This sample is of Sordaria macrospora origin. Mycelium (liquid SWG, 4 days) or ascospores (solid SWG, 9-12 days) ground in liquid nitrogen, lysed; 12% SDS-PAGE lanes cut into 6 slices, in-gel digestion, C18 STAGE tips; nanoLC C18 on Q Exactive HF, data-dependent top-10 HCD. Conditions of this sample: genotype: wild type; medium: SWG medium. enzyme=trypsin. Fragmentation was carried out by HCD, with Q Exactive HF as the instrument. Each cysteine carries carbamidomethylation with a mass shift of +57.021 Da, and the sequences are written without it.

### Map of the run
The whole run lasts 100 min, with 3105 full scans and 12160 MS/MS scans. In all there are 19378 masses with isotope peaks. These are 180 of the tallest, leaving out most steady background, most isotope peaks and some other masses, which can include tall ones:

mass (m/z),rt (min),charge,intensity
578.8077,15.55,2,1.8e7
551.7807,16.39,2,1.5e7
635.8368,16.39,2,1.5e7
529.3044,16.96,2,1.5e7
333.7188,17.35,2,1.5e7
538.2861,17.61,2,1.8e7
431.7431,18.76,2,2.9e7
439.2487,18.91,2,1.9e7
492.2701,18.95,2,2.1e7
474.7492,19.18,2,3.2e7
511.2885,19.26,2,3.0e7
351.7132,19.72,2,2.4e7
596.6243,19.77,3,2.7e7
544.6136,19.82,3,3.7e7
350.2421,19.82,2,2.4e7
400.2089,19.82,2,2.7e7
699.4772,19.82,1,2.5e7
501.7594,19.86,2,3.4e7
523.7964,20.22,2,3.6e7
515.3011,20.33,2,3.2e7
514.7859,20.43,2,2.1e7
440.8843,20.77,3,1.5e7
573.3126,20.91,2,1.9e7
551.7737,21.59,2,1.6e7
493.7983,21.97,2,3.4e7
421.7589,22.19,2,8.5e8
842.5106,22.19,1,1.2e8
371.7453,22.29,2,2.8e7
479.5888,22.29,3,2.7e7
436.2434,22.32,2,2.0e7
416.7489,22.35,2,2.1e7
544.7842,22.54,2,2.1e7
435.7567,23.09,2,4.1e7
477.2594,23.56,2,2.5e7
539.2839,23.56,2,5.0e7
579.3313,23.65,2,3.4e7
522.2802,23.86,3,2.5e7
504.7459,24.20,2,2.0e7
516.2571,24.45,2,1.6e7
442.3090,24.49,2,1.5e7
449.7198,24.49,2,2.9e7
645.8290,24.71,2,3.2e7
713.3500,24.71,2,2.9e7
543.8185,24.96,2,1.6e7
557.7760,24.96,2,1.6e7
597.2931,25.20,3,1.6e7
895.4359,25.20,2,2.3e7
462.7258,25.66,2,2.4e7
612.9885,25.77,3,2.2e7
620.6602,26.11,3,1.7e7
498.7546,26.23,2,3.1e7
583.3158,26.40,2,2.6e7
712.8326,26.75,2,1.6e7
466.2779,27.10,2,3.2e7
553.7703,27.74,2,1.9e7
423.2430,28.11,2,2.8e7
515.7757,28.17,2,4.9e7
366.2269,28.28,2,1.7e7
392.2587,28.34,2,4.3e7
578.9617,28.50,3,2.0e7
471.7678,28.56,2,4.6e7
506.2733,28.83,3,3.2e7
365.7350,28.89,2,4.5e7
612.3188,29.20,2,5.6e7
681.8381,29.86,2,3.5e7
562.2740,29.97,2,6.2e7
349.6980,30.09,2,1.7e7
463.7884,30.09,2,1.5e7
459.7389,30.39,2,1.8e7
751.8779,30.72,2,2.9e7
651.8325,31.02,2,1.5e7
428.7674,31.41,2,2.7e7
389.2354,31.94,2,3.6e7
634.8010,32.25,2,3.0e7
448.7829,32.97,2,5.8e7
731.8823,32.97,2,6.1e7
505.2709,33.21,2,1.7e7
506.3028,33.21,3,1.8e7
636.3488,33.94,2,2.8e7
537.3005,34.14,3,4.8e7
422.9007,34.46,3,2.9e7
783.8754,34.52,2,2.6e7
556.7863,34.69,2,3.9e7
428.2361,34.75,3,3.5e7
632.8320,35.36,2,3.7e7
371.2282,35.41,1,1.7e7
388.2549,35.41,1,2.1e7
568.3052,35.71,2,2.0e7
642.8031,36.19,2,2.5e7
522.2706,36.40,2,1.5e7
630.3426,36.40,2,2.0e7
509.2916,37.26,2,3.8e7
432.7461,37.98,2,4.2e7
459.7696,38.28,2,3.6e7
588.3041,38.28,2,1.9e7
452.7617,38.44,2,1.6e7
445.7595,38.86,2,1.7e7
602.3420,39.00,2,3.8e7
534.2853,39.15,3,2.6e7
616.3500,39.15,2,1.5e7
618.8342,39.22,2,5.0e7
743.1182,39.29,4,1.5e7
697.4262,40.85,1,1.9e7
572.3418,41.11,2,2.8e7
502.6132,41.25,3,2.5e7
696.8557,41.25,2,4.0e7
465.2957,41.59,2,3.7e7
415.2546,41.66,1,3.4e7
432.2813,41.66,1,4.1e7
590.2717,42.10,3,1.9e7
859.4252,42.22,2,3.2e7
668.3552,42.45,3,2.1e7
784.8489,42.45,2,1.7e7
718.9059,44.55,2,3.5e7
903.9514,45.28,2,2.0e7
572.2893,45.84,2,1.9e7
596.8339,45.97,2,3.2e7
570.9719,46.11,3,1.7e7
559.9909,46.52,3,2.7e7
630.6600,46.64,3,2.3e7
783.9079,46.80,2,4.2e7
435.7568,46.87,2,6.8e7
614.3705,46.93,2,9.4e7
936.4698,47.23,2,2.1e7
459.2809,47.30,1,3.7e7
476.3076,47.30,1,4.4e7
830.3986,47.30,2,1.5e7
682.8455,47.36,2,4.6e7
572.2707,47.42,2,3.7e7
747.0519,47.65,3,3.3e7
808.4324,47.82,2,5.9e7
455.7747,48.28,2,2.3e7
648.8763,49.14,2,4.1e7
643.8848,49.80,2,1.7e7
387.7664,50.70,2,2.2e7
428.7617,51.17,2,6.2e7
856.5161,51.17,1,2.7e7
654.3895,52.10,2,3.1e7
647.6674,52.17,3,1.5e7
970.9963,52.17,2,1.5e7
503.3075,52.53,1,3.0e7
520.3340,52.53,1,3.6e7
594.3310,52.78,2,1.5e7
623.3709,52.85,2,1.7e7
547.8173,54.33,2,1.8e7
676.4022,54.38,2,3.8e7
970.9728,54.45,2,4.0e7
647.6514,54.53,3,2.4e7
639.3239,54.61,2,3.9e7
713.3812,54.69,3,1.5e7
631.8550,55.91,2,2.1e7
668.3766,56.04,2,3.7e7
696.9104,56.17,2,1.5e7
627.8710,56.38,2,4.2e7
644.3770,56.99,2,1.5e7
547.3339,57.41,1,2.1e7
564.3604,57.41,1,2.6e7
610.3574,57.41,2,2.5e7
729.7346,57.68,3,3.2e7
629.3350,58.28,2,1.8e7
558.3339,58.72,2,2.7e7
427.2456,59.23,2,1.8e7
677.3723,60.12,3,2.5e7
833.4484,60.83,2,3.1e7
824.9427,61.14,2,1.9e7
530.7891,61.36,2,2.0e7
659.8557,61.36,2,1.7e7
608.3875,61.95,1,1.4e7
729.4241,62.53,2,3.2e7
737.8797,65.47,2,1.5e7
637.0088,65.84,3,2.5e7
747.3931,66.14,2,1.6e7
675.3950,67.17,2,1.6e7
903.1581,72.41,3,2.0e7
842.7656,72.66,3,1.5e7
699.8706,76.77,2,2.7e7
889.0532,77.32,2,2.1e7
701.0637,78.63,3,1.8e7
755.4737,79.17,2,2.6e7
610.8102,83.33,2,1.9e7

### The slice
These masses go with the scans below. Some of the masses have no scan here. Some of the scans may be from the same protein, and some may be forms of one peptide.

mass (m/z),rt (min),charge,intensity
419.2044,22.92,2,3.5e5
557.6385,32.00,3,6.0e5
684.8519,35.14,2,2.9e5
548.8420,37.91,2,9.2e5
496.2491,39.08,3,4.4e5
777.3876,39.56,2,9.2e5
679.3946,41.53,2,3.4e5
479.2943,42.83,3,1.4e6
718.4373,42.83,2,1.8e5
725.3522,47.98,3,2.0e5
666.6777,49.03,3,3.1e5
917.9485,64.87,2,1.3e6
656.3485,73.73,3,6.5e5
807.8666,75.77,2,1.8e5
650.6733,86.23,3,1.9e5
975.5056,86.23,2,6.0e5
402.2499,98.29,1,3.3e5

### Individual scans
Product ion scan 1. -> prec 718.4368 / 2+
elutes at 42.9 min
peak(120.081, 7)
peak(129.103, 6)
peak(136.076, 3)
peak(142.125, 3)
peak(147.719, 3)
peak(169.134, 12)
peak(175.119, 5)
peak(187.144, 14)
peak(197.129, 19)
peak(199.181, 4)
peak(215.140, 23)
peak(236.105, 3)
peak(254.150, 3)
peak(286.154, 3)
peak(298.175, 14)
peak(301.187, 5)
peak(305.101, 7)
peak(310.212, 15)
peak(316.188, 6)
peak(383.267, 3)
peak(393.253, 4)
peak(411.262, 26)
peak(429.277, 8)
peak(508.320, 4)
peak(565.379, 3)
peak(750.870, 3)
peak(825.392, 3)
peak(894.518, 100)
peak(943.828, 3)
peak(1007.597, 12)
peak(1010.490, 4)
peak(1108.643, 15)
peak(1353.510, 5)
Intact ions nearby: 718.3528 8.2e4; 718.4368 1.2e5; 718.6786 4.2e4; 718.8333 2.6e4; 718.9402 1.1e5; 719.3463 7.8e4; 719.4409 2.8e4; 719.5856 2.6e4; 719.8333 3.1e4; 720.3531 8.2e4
Putative IDs:
  ITLTLPVVTHSVR (high, 90%)
Protein: 6-phosphogluconolactonase (SMACR_00174, A0A8S8ZIU3)
Fragment ions:
| m/z | ion |
|---|---|
| 175.119 | y1 |
| 187.144 | a2 |
| 197.129 | b2-H2O |
| 215.140 | b2 |
| 298.175 | internal TLT-H2O |
| 310.212 | b3-H2O |
| 316.188 | internal TLT |
| 411.262 | b4-H2O |
| 429.277 | b4 |
| 894.518 | y8 |
| 1007.597 | y9 |
| 1108.643 | y10 |

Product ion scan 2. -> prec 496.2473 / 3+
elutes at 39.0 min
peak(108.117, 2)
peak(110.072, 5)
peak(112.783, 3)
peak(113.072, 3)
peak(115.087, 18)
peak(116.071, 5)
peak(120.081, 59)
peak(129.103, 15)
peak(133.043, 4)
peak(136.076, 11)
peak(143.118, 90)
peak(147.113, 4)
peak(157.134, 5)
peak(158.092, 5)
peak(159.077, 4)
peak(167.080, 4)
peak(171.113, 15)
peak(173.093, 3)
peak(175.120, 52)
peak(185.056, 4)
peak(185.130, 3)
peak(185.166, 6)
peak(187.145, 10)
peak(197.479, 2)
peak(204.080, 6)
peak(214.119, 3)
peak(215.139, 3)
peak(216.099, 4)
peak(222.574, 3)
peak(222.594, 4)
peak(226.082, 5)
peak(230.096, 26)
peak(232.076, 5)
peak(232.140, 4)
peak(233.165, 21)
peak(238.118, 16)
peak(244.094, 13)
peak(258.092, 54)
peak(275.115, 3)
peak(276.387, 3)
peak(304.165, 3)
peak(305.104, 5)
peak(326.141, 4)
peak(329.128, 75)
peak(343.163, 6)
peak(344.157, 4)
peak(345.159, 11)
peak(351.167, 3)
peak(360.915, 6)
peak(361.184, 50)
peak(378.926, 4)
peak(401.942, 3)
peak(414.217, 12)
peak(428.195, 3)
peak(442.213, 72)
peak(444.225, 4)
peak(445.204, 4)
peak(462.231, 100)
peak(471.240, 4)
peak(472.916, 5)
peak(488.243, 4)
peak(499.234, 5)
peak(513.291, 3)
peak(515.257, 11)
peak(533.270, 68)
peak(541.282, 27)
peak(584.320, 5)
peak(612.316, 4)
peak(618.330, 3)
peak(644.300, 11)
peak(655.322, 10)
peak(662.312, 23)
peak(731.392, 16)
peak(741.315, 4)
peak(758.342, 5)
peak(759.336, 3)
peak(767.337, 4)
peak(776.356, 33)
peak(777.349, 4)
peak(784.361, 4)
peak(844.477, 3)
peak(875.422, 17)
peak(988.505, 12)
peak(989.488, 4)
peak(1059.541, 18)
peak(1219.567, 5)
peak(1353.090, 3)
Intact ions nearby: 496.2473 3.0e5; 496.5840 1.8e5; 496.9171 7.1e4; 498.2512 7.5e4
Putative IDs:
  GLPCALVNEATGER (high, 90%)
Protein: 6-phosphogluconolactonase (SMACR_00174, A0A8S8ZIU3)
Fragment ions:
| m/z | ion |
|---|---|
| 133.043 | immonium C(cam) |
| 143.118 | a2 |
| 157.134 | internal AL-CO |
| 158.092 | y1-NH3 |
| 159.077 | internal TG |
| 171.113 | b2 |
| 173.093 | internal AT |
| 175.120 | y1 |
| 185.130 | internal AL |
| 204.080 | internal CA-CO |
| 214.119 | internal VN |
| 216.099 | internal NE-CO |
| 226.082 | internal NE-H2O |
| 230.096 | internal PC-CO |
| 232.076 | internal CA |
| 244.094 | internal NE |
| 258.092 | internal PC |
| 304.165 | y2 |
| 329.128 | internal PCA |
| 343.163 | internal VNE |
| 344.157 | y3-NH3 |
| 345.159 | internal CAL |
| 361.184 | y3 |
| 428.195 | b4 |
| 442.213 | internal LPCA |
| 444.225 | y4-H2O |
| 445.204 | y4-NH3 |
| 462.231 | y4 |
| 471.240 | a5 |
| 499.234 | b5 |
| 515.257 | y5-H2O |
| 533.270 | y5 |
| 541.282 | internal PCALV |
| 584.320 | a6 |
| 612.316 | b6 |
| 644.300 | y6-H2O |
| 655.322 | internal PCALVN |
| 662.312 | y6 |
| 758.342 | y7-H2O |
| 759.336 | y7-NH3 |
| 776.356 | y7 |
| 875.422 | y8 |
| 988.505 | y9 |
| 1059.541 | y10 |
| 1219.567 | y11 |

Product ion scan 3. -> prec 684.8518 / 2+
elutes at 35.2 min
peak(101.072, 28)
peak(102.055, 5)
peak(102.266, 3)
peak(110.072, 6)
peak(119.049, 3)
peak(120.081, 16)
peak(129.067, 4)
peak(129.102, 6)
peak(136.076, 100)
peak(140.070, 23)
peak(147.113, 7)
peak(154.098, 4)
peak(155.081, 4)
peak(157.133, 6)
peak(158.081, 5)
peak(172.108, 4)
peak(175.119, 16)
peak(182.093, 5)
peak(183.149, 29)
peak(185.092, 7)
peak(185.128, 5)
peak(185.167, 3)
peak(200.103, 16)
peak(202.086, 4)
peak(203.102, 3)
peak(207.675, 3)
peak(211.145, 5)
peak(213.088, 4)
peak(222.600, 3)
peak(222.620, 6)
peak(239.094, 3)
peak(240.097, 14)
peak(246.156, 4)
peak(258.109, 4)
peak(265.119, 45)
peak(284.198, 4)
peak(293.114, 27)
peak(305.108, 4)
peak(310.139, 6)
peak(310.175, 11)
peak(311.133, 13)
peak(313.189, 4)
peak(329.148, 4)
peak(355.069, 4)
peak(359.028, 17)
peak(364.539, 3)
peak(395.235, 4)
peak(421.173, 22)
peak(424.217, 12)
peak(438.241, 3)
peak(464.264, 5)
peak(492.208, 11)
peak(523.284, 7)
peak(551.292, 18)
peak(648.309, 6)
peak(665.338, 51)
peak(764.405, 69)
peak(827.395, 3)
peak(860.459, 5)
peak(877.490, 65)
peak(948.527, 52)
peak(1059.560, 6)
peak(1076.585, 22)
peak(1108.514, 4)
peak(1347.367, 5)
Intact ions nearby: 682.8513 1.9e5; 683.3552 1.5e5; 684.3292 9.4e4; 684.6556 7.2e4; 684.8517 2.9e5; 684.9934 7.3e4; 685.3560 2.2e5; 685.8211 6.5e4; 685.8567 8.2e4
Putative IDs:
  YEQALVNSFAAR (very high, 99%)
Protein: 6-phosphogluconolactonase (SMACR_00174, A0A8S8ZIU3)
Fragment ions:
| m/z | ion |
|---|---|
| 101.072 | immonium Q |
| 102.055 | immonium E |
| 120.081 | immonium F |
| 136.076 | immonium Y |
| 157.133 | internal AL-CO |
| 172.108 | internal QA-CO |
| 175.119 | y1 |
| 185.128 | internal AL |
| 200.103 | internal QA |
| 240.097 | internal EQ-H2O |
| 246.156 | y2 |
| 258.109 | internal EQ |
| 265.119 | a2 |
| 284.198 | internal ALV |
| 293.114 | b2 |
| 311.133 | internal EQA-H2O |
| 313.189 | internal QAL |
| 329.148 | internal EQA |
| 421.173 | b3 |
| 464.264 | y4 |
| 492.208 | b4 |
| 551.292 | y5 |
| 648.309 | y6-NH3 |
| 665.338 | y6 |
| 764.405 | y7 |
| 860.459 | y8-NH3 |
| 877.490 | y8 |
| 948.527 | y9 |
| 1059.560 | y10-NH3 |
| 1076.585 | y10 |

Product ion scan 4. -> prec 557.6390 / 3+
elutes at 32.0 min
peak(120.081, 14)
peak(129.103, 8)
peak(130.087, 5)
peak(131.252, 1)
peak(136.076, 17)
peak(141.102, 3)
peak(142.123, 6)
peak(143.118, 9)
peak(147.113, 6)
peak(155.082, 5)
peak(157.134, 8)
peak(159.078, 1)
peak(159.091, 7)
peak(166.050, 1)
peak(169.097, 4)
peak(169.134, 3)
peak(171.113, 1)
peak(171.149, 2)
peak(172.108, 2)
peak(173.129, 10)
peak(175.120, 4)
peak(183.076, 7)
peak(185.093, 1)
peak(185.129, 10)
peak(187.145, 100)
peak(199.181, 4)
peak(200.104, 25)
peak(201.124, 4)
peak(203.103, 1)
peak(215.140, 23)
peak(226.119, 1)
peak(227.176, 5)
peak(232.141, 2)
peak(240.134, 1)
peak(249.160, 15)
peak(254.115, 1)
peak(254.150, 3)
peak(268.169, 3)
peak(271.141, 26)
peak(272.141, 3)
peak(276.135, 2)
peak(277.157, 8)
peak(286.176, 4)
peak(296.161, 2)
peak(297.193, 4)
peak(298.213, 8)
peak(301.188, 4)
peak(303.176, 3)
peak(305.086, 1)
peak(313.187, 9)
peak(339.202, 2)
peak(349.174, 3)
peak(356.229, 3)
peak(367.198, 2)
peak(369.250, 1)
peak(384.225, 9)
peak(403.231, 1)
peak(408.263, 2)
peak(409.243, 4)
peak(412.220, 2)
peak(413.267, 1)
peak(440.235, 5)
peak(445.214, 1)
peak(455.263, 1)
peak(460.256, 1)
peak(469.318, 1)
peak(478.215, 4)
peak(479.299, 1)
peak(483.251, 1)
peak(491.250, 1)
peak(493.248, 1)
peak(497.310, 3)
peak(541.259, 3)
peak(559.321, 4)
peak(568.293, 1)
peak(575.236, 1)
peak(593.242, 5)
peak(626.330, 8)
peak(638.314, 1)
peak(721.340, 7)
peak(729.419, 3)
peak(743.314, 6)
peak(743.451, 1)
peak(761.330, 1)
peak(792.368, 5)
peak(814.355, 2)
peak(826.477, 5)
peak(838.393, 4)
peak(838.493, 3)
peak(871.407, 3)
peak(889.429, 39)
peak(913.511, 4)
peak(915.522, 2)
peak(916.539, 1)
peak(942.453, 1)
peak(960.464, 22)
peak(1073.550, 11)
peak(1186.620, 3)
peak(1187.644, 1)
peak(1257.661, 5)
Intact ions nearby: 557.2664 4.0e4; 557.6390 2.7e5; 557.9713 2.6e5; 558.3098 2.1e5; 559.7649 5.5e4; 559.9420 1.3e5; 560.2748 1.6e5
Putative IDs:
  TLAQALLAPAKDESDK (very high, 99%)
Protein: 6-phosphogluconolactonase (SMACR_00174, A0A8S8ZIU3)
Fragment ions:
| m/z | ion |
|---|---|
| 129.103 | y1-H2O |
| 130.087 | y1-NH3 |
| 141.102 | internal AP-CO |
| 147.113 | y1 |
| 157.134 | internal LA-CO |
| 169.097 | internal AP |
| 172.108 | internal AQ-CO |
| 185.129 | internal LA |
| 187.145 | a2 |
| 199.181 | internal LL-CO |
| 200.104 | internal AQ |
| 215.140 | b2 |
| 227.176 | internal LL |
| 240.134 | internal APA |
| 268.169 | b3-H2O |
| 271.141 | internal AQA |
| 286.176 | b3 |
| 297.193 | internal PAK |
| 298.213 | internal ALL |
| 313.187 | internal LAQ |
| 349.174 | y3 |
| 369.250 | internal ALLA |
| 384.225 | internal LAQA |
| 412.220 | internal PAKD |
| 445.214 | y8^2 |
| 478.215 | y4 |
| 541.259 | internal PAKDE |
| 575.236 | y5-H2O |
| 593.242 | y5 |
| 721.340 | y6 |
| 792.368 | y7 |
| 871.407 | y8-H2O |
| 889.429 | y8 |
| 942.453 | y9-H2O |
| 960.464 | y9 |
| 1073.550 | y10 |
| 1186.620 | y11 |
| 1257.661 | y12 |

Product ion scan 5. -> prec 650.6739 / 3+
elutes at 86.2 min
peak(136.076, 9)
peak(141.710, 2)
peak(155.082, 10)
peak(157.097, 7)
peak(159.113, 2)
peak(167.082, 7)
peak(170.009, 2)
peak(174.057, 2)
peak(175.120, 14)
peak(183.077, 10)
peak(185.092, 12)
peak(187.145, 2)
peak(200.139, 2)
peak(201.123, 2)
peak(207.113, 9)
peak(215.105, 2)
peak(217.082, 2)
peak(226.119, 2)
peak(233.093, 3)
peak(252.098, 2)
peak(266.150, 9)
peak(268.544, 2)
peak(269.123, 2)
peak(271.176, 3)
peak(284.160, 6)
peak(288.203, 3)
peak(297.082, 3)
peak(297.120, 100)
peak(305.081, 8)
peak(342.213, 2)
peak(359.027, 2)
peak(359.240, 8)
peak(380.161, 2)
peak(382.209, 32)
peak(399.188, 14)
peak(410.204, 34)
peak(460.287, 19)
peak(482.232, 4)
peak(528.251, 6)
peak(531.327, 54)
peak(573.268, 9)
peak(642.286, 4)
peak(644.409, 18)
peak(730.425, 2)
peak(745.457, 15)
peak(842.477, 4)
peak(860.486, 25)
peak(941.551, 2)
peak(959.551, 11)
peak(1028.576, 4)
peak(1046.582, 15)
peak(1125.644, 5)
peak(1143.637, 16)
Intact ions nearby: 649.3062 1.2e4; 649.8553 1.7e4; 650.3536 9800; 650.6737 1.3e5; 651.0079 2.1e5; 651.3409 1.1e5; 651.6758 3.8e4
Putative IDs:
  [Gln->pyro-Glu]-QANLYSFPSVDTLATALR (very high, 99%)
Protein: 6-phosphogluconolactonase (SMACR_00174, A0A8S8ZIU3)
Fragment ions:
| m/z | ion |
|---|---|
| 136.076 | immonium Y |
| 155.082 | a2 |
| 157.097 | internal PS-CO |
| 167.082 | internal PS-H2O |
| 175.120 | y1 |
| 183.077 | b2 |
| 185.092 | internal PS |
| 215.105 | internal VD |
| 217.082 | internal DT |
| 266.150 | internal PSV-H2O |
| 269.123 | a3 |
| 271.176 | y2-NH3 |
| 284.160 | internal PSV |
| 288.203 | y2 |
| 297.120 | b3 |
| 342.213 | y3-NH3 |
| 359.240 | y3 |
| 382.209 | a4 |
| 399.188 | internal PSVD |
| 410.204 | b4 |
| 460.287 | y4 |
| 531.327 | y5 |
| 573.268 | b5 |
| 642.286 | b6-H2O |
| 644.409 | y6 |
| 745.457 | y7 |
| 842.477 | y8-H2O |
| 860.486 | y8 |
| 941.551 | y9-H2O |
| 959.551 | y9 |
| 1028.576 | y10-H2O |
| 1046.582 | y10 |
| 1143.637 | y11 |

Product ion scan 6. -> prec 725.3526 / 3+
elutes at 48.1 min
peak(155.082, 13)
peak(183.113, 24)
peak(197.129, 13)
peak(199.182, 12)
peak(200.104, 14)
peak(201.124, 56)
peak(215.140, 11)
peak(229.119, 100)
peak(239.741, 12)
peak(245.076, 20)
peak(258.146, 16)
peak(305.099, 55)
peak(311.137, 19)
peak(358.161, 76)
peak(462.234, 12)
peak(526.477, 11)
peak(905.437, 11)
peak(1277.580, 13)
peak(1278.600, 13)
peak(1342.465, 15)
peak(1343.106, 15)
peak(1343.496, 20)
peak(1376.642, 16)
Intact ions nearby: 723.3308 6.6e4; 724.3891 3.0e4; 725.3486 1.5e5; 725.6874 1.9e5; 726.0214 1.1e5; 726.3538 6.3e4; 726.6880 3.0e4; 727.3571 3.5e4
Putative IDs:
  LDEIQAQVDQEKEWWEK (high, 90%)
Protein: Translocation protein sec66 (SMACR_04338, A0A8S9A2L2)
Fragment ions:
| m/z | ion |
|---|---|
| 200.104 | internal QA |
| 201.124 | a2 |
| 229.119 | b2 |
| 245.076 | internal DE |
| 258.146 | y2-H2O |
| 358.161 | b3 |
| 462.234 | y3 |
| 1277.580 | y9 |
| 1376.642 | y10 |

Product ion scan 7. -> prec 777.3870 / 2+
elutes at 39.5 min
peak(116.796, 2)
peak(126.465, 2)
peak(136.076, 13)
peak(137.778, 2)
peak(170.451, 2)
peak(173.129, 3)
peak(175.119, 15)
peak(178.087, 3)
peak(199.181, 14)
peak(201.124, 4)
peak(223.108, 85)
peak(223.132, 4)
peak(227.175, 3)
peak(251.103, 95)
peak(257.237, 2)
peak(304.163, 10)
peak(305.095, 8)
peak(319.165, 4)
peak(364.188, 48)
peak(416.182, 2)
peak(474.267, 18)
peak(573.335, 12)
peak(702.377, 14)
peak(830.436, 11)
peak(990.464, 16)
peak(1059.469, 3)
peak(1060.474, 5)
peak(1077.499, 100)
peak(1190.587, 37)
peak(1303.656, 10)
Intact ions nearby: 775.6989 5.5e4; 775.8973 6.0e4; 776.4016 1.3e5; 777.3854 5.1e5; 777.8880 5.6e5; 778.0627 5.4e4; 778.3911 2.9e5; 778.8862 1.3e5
Putative IDs:
  SYLISCQEVGIER (very high, 99%)
Protein: 6-phosphogluconolactonase (SMACR_00174, A0A8S8ZIU3)
Fragment ions:
| m/z | ion |
|---|---|
| 136.076 | immonium Y |
| 173.129 | internal IS-CO |
| 175.119 | y1 |
| 199.181 | internal LI-CO |
| 201.124 | internal IS |
| 223.108 | a2 |
| 227.175 | internal LI |
| 251.103 | b2 |
| 304.163 | y2 |
| 364.188 | b3 |
| 474.267 | y4 |
| 573.335 | y5 |
| 702.377 | y6 |
| 830.436 | y7 |
| 990.464 | y8 |
| 1060.474 | y9-NH3 |
| 1077.499 | y9 |
| 1190.587 | y10 |
| 1303.656 | y11 |

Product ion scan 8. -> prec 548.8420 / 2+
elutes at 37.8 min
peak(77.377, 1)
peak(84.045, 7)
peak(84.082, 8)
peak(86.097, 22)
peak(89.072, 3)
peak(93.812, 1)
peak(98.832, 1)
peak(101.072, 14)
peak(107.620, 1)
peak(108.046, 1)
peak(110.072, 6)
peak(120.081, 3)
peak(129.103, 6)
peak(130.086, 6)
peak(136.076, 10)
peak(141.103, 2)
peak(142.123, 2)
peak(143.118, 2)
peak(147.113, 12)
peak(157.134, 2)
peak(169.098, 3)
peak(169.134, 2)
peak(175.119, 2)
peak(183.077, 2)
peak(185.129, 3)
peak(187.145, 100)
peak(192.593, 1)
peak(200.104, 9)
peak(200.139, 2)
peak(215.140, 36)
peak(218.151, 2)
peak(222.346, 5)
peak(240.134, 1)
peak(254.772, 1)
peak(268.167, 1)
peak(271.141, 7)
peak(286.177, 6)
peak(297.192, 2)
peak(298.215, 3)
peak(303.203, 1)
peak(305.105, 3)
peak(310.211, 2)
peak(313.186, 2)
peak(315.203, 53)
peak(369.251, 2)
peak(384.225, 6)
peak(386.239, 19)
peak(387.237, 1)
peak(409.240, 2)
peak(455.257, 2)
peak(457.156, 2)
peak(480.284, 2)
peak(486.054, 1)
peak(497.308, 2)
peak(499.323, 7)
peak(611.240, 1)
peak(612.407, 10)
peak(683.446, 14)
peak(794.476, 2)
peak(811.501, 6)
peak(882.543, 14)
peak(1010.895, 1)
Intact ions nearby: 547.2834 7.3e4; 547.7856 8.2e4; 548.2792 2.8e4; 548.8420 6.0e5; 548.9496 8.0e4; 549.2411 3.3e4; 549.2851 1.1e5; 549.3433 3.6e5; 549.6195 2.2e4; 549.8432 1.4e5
Relative to scan 4, the neutral mass is about 574.23 Da lighter. Shared peaks include that scan's b2, b3 and y1. Moved by the same mass: that scan's y8 to 315.203 (y3 here), y9 to 386.239 (y4 here), y10 to 499.323 (y5 here), y11 to 612.407 (y6 here), y12 to 683.446 (y7 here).
Putative IDs:
  TLAQALLAPAK (very high, 99%)
Protein: 6-phosphogluconolactonase (SMACR_00174, A0A8S8ZIU3)
Fragment ions:
| m/z | ion |
|---|---|
| 84.045 | immonium Q-NH3 |
| 84.082 | immonium K-NH3 |
| 86.097 | immonium L/I |
| 101.072 | immonium Q |
| 129.103 | y1-H2O |
| 130.086 | y1-NH3 |
| 141.103 | internal AP-CO |
| 147.113 | y1 |
| 157.134 | internal LA-CO |
| 169.098 | internal AP |
| 185.129 | internal LA |
| 187.145 | a2 |
| 200.104 | internal AQ |
| 200.139 | y2-H2O |
| 215.140 | b2 |
| 218.151 | y2 |
| 240.134 | internal APA |
| 268.167 | b3-H2O |
| 271.141 | internal AQA |
| 286.177 | b3 |
| 297.192 | y3-H2O |
| 298.215 | internal ALL |
| 313.186 | internal LAQ |
| 315.203 | y3 |
| 369.251 | internal ALLA |
| 384.225 | internal LAQA |
| 386.239 | y4 |
| 499.323 | y5 |
| 612.407 | y6 |
| 683.446 | y7 |
| 794.476 | y8-NH3 |
| 811.501 | y8 |
| 882.543 | y9 |

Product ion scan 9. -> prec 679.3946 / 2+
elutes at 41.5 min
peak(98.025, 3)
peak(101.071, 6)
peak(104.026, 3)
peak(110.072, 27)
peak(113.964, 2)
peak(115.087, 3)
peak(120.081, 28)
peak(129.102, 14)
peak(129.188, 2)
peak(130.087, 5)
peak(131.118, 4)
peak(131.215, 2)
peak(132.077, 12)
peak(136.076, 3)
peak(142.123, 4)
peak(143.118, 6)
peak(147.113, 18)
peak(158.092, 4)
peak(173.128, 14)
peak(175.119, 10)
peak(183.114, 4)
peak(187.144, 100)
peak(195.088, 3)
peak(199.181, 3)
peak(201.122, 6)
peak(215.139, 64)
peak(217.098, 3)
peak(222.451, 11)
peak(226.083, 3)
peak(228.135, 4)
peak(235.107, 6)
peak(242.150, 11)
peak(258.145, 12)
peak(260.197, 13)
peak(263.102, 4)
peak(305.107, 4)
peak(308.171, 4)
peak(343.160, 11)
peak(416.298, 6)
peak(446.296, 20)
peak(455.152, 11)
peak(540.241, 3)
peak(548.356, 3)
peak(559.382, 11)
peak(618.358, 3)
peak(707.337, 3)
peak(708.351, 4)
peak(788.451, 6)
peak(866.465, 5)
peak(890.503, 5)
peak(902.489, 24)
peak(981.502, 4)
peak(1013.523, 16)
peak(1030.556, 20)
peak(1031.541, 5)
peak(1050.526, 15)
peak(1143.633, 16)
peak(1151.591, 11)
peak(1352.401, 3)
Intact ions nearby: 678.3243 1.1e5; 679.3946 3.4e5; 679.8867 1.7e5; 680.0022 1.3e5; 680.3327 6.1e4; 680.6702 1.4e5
Putative IDs:
  TLIQNNDLSVLK (high, 90%)
Protein: N-acetylglucosamine-induced protein 1 (SMACR_08878, A0A8S9A4X3)
Fragment ions:
| m/z | ion |
|---|---|
| 101.071 | immonium Q |
| 129.102 | y1-H2O |
| 130.087 | y1-NH3 |
| 147.113 | y1 |
| 173.128 | internal LS-CO |
| 183.114 | internal LS-H2O |
| 187.144 | a2 |
| 201.122 | internal LS |
| 215.139 | b2 |
| 242.150 | internal IQ |
| 260.197 | y2 |
| 343.160 | internal NDL |
| 446.296 | y4 |
| 559.382 | y5 |
| 788.451 | y7 |
| 902.489 | y8 |
| 981.502 | b9-H2O |
| 1013.523 | y9-NH3 |
| 1030.556 | y9 |
| 1143.633 | y10 |

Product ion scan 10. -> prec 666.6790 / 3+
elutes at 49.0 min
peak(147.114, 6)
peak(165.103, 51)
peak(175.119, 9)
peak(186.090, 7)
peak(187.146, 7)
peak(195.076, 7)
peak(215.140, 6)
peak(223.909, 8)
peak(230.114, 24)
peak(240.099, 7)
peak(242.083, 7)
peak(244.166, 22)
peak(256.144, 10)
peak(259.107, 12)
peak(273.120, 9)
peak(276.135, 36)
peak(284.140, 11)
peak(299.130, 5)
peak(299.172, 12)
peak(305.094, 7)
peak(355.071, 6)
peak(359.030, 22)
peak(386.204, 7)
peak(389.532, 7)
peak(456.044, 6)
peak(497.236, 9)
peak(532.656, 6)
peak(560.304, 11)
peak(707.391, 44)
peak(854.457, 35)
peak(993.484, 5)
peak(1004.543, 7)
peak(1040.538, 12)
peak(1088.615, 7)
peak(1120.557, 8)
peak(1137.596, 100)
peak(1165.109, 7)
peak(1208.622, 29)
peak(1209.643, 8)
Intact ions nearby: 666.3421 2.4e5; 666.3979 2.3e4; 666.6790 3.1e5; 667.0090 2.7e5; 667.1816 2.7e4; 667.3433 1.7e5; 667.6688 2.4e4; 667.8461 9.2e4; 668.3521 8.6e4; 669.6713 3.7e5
Putative IDs:
  FQQSANLAPWFGPHLQR as its M+1 isotope (high, 90%)
Protein: Translocation protein sec66 (SMACR_04338, A0A8S9A2L2)
Fragment ions:
| m/z | ion |
|---|---|
| 175.119 | y1 |
| 256.144 | internal PW-CO |
| 259.107 | b2-NH3 |
| 273.120 | internal SAN |
| 276.135 | b2 |
| 284.140 | internal PW |
| 299.172 | internal ANL |
| 386.204 | internal SANL |
| 707.391 | y6 |
| 854.457 | y7 |
| 1040.538 | y8 |
| 1120.557 | y9-NH3 |
| 1137.596 | y9 |
| 1208.622 | y10 |

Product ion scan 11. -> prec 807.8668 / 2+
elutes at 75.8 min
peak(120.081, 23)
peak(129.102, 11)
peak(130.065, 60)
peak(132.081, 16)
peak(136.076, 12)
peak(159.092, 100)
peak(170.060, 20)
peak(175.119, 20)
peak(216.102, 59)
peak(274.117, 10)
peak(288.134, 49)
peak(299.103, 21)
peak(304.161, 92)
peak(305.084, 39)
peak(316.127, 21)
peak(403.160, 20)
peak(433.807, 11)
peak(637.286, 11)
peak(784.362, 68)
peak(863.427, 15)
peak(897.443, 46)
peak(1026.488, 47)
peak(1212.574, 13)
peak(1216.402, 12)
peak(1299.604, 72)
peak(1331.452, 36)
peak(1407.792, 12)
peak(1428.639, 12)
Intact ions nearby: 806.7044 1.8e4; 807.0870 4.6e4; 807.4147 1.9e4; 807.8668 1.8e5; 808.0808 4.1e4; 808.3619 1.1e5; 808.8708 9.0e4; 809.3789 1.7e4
Putative IDs:
  WESWEIFFADER (very high, 99%)
Protein: 6-phosphogluconolactonase (SMACR_00174, A0A8S8ZIU3)
Fragment ions:
| m/z | ion |
|---|---|
| 120.081 | immonium F |
| 159.092 | immonium W |
| 175.119 | y1 |
| 274.117 | internal SW |
| 288.134 | a2 |
| 304.161 | y2 |
| 316.127 | b2 |
| 403.160 | b3 |
| 637.286 | y5 |
| 784.362 | y6 |
| 897.443 | y7 |
| 1026.488 | y8 |
| 1212.574 | y9 |
| 1299.604 | y10 |
| 1428.639 | y11 |

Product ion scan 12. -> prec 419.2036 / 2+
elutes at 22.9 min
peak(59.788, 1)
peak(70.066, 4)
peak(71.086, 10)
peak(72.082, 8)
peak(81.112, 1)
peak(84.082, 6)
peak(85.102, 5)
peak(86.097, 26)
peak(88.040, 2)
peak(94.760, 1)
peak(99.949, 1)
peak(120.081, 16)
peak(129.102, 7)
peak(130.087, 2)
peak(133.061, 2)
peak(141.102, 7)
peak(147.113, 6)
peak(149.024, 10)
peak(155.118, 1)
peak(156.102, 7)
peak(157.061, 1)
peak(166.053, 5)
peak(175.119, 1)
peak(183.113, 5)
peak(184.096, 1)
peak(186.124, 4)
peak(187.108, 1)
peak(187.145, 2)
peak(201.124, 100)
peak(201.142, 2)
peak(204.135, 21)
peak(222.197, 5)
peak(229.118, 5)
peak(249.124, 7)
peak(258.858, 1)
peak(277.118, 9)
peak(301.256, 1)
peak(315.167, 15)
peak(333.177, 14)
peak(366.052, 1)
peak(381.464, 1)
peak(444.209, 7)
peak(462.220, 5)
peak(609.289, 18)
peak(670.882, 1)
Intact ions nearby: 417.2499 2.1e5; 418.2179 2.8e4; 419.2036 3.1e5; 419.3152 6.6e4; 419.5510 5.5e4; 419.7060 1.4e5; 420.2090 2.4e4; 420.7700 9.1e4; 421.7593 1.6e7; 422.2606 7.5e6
Putative IDs:
  DIFEEGK (very high, 99%)
Protein: 6-phosphogluconolactonase (SMACR_00174, A0A8S8ZIU3)
Fragment ions:
| m/z | ion |
|---|---|
| 84.082 | immonium K-NH3 |
| 86.097 | immonium L/I |
| 88.040 | a1 |
| 120.081 | immonium F |
| 129.102 | y1-H2O |
| 130.087 | y1-NH3 |
| 147.113 | y1 |
| 186.124 | y2-H2O |
| 187.108 | y2-NH3 |
| 201.124 | a2 |
| 204.135 | y2 |
| 229.118 | b2 |
| 249.124 | internal FE-CO |
| 277.118 | internal FE |
| 315.167 | y3-H2O |
| 333.177 | y3 |
| 444.209 | y4-H2O |
| 462.220 | y4 |
| 609.289 | y5 |

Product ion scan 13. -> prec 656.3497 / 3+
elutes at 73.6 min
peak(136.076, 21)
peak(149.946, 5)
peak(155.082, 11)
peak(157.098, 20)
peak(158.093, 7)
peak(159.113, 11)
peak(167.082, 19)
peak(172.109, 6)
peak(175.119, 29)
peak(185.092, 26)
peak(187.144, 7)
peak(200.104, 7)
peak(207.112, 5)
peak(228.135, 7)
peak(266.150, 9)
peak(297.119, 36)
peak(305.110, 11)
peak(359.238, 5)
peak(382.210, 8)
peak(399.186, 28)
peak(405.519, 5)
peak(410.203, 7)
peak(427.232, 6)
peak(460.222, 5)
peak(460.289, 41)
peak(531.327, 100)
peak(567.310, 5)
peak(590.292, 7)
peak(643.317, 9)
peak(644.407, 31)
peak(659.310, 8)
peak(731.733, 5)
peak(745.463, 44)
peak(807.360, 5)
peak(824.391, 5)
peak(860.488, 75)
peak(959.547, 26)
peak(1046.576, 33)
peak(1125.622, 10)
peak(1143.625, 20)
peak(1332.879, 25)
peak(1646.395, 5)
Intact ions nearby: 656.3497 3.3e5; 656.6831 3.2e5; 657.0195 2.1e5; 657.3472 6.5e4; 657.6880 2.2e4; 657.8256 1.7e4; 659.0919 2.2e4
Against scan 5, this peptide measures about 17.03 Da heavier. The peaks in common include scan 5's y4, y5, y6, y7, y8, y9, y10 and y11. Shifted by that mass: scan 5's b2 to 200.104, b4 to 427.232, b5 to 590.292.
Putative IDs:
  QANLYSFPSVDTLATALR (very high, 99%)
Protein: 6-phosphogluconolactonase (SMACR_00174, A0A8S8ZIU3)
Fragment ions:
| m/z | ion |
|---|---|
| 136.076 | immonium Y |
| 157.098 | internal PS-CO |
| 158.093 | y1-NH3 |
| 167.082 | internal PS-H2O |
| 172.109 | a2 |
| 175.119 | y1 |
| 185.092 | internal PS |
| 200.104 | b2 |
| 228.135 | internal NL |
| 297.119 | b3-NH3 |
| 359.238 | y3 |
| 399.186 | internal PSVD |
| 410.203 | b4-NH3 |
| 427.232 | b4 |
| 460.289 | y4 |
| 531.327 | y5 |
| 590.292 | b5 |
| 644.407 | y6 |
| 659.310 | b6-H2O |
| 745.463 | y7 |
| 807.360 | b7-NH3 |
| 824.391 | b7 |
| 860.488 | y8 |
| 959.547 | y9 |
| 1046.576 | y10 |
| 1125.622 | y11-H2O |
| 1143.625 | y11 |

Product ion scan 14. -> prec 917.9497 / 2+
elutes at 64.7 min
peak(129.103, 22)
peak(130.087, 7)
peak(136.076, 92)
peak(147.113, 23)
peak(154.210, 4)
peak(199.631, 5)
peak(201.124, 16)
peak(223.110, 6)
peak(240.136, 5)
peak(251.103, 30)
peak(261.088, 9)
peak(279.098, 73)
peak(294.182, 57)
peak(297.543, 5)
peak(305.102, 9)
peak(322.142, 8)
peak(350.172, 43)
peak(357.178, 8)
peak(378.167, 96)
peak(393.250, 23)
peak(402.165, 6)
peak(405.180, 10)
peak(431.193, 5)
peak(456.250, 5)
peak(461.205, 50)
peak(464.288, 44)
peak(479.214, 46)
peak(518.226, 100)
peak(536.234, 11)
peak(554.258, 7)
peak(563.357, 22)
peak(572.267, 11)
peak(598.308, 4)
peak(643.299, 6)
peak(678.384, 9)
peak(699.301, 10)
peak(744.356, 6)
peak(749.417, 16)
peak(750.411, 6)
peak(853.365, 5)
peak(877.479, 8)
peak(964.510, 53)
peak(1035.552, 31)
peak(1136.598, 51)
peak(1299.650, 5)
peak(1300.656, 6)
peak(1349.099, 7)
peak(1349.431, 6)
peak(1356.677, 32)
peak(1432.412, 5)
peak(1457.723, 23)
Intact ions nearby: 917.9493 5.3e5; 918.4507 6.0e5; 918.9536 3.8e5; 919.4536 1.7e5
Putative IDs:
  SYLDGEYKM[Oxidation]EKSIQK (low, 40%)
Protein: SPX domain-containing protein (SMACR_02432, A0A8S8ZTL0), if the peptide is right
Fragment ions:
| m/z | ion |
|---|---|
| 129.103 | y1-H2O |
| 130.087 | y1-NH3 |
| 136.076 | immonium Y |
| 147.113 | y1 |
| 223.110 | a2 |
| 251.103 | b2 |
| 405.180 | internal KM[Oxidation]E |
| 461.205 | b4-H2O |
| 479.214 | b4 |
| 518.226 | b5-H2O |
| 536.234 | b5 |
| 1299.650 | y10 |
| 1300.656 | y10+i |
| 1356.677 | y11 |

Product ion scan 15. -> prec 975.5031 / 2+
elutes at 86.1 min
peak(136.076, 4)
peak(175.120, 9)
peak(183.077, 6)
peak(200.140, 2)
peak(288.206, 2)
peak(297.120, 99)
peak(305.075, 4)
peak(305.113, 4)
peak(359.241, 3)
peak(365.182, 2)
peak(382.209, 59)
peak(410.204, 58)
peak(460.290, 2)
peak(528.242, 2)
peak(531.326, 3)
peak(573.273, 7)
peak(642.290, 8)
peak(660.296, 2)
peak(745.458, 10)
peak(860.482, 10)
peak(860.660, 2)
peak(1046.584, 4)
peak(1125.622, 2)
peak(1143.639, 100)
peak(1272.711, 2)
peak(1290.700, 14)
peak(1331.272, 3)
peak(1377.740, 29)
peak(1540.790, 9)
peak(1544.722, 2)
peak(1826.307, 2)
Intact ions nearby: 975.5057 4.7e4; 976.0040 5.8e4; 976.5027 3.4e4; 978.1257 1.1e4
The same neutral mass as scan 5, in a different charge state and at about the same time. The peaks in common include that scan's y2, y3, y4, y5, y7, y8, y10 and y11.
Putative IDs:
  [Gln->pyro-Glu]-QANLYSFPSVDTLATALR (very high, 99%)
Protein: 6-phosphogluconolactonase (SMACR_00174, A0A8S8ZIU3)
Fragment ions:
| m/z | ion |
|---|---|
| 136.076 | immonium Y |
| 175.120 | y1 |
| 183.077 | b2 |
| 288.206 | y2 |
| 297.120 | b3 |
| 359.241 | y3 |
| 382.209 | a4 |
| 410.204 | b4 |
| 460.290 | y4 |
| 531.326 | y5 |
| 573.273 | b5 |
| 642.290 | b6-H2O |
| 660.296 | b6 |
| 745.458 | y7 |
| 860.482 | y8 |
| 1046.584 | y10 |
| 1125.622 | y11-H2O |
| 1143.639 | y11 |
| 1272.711 | y12-H2O |
| 1290.700 | y12 |
| 1377.740 | y13 |
| 1540.790 | y14 |

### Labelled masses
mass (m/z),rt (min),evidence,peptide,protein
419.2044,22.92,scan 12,DIFEEGK,6-phosphogluconolactonase (A0A8S8ZIU3)
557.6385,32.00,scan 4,TLAQALLAPAKDESDK,6-phosphogluconolactonase (A0A8S8ZIU3)
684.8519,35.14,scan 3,YEQALVNSFAAR,6-phosphogluconolactonase (A0A8S8ZIU3)
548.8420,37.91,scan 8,TLAQALLAPAK,6-phosphogluconolactonase (A0A8S8ZIU3)
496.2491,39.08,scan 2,GLPCALVNEATGER,6-phosphogluconolactonase (A0A8S8ZIU3)
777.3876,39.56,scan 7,SYLISCQEVGIER,6-phosphogluconolactonase (A0A8S8ZIU3)
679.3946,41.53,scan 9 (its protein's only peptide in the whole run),TLIQNNDLSVLK,N-acetylglucosamine-induced protein 1 (A0A8S9A4X3) (rests on one peptide)
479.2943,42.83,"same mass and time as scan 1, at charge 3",ITLTLPVVTHSVR,6-phosphogluconolactonase (A0A8S8ZIU3)
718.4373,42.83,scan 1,ITLTLPVVTHSVR,6-phosphogluconolactonase (A0A8S8ZIU3)
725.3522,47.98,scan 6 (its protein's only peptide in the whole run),LDEIQAQVDQEKEWWEK,Translocation protein sec66 (A0A8S9A2L2) (rests on one peptide)
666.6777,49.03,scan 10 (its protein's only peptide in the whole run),FQQSANLAPWFGPHLQR as its M+1 isotope,Translocation protein sec66 (A0A8S9A2L2) (rests on one peptide)
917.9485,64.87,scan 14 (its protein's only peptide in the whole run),SYLDGEYKM[Oxidation]EKSIQK (only a guess),"SPX domain-containing protein (A0A8S8ZTL0), if the peptide is right (rests on one peptide)"
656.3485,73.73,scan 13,QANLYSFPSVDTLATALR,6-phosphogluconolactonase (A0A8S8ZIU3)
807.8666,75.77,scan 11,WESWEIFFADER,6-phosphogluconolactonase (A0A8S8ZIU3)
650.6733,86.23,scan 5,[Gln->pyro-Glu]-QANLYSFPSVDTLATALR,6-phosphogluconolactonase (A0A8S8ZIU3)
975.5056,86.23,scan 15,[Gln->pyro-Glu]-QANLYSFPSVDTLATALR,6-phosphogluconolactonase (A0A8S8ZIU3)
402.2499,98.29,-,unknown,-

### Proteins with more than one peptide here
- Scans 1, 2, 3, 4, 5, 7, 8, 11, 12, 13 and 15: 9 peptides of 6-phosphogluconolactonase (SMACR_00174, A0A8S8ZIU3). These scans cover residues 4-34, 50-65, 68-79, 128-139, 191-203 and 219-239 of its 261 residues.
- Scans 6 and 10: 2 peptides of Translocation protein sec66 (SMACR_04338, A0A8S9A2L2). These scans cover residues 39-55 and 169-185 of its 225 residues.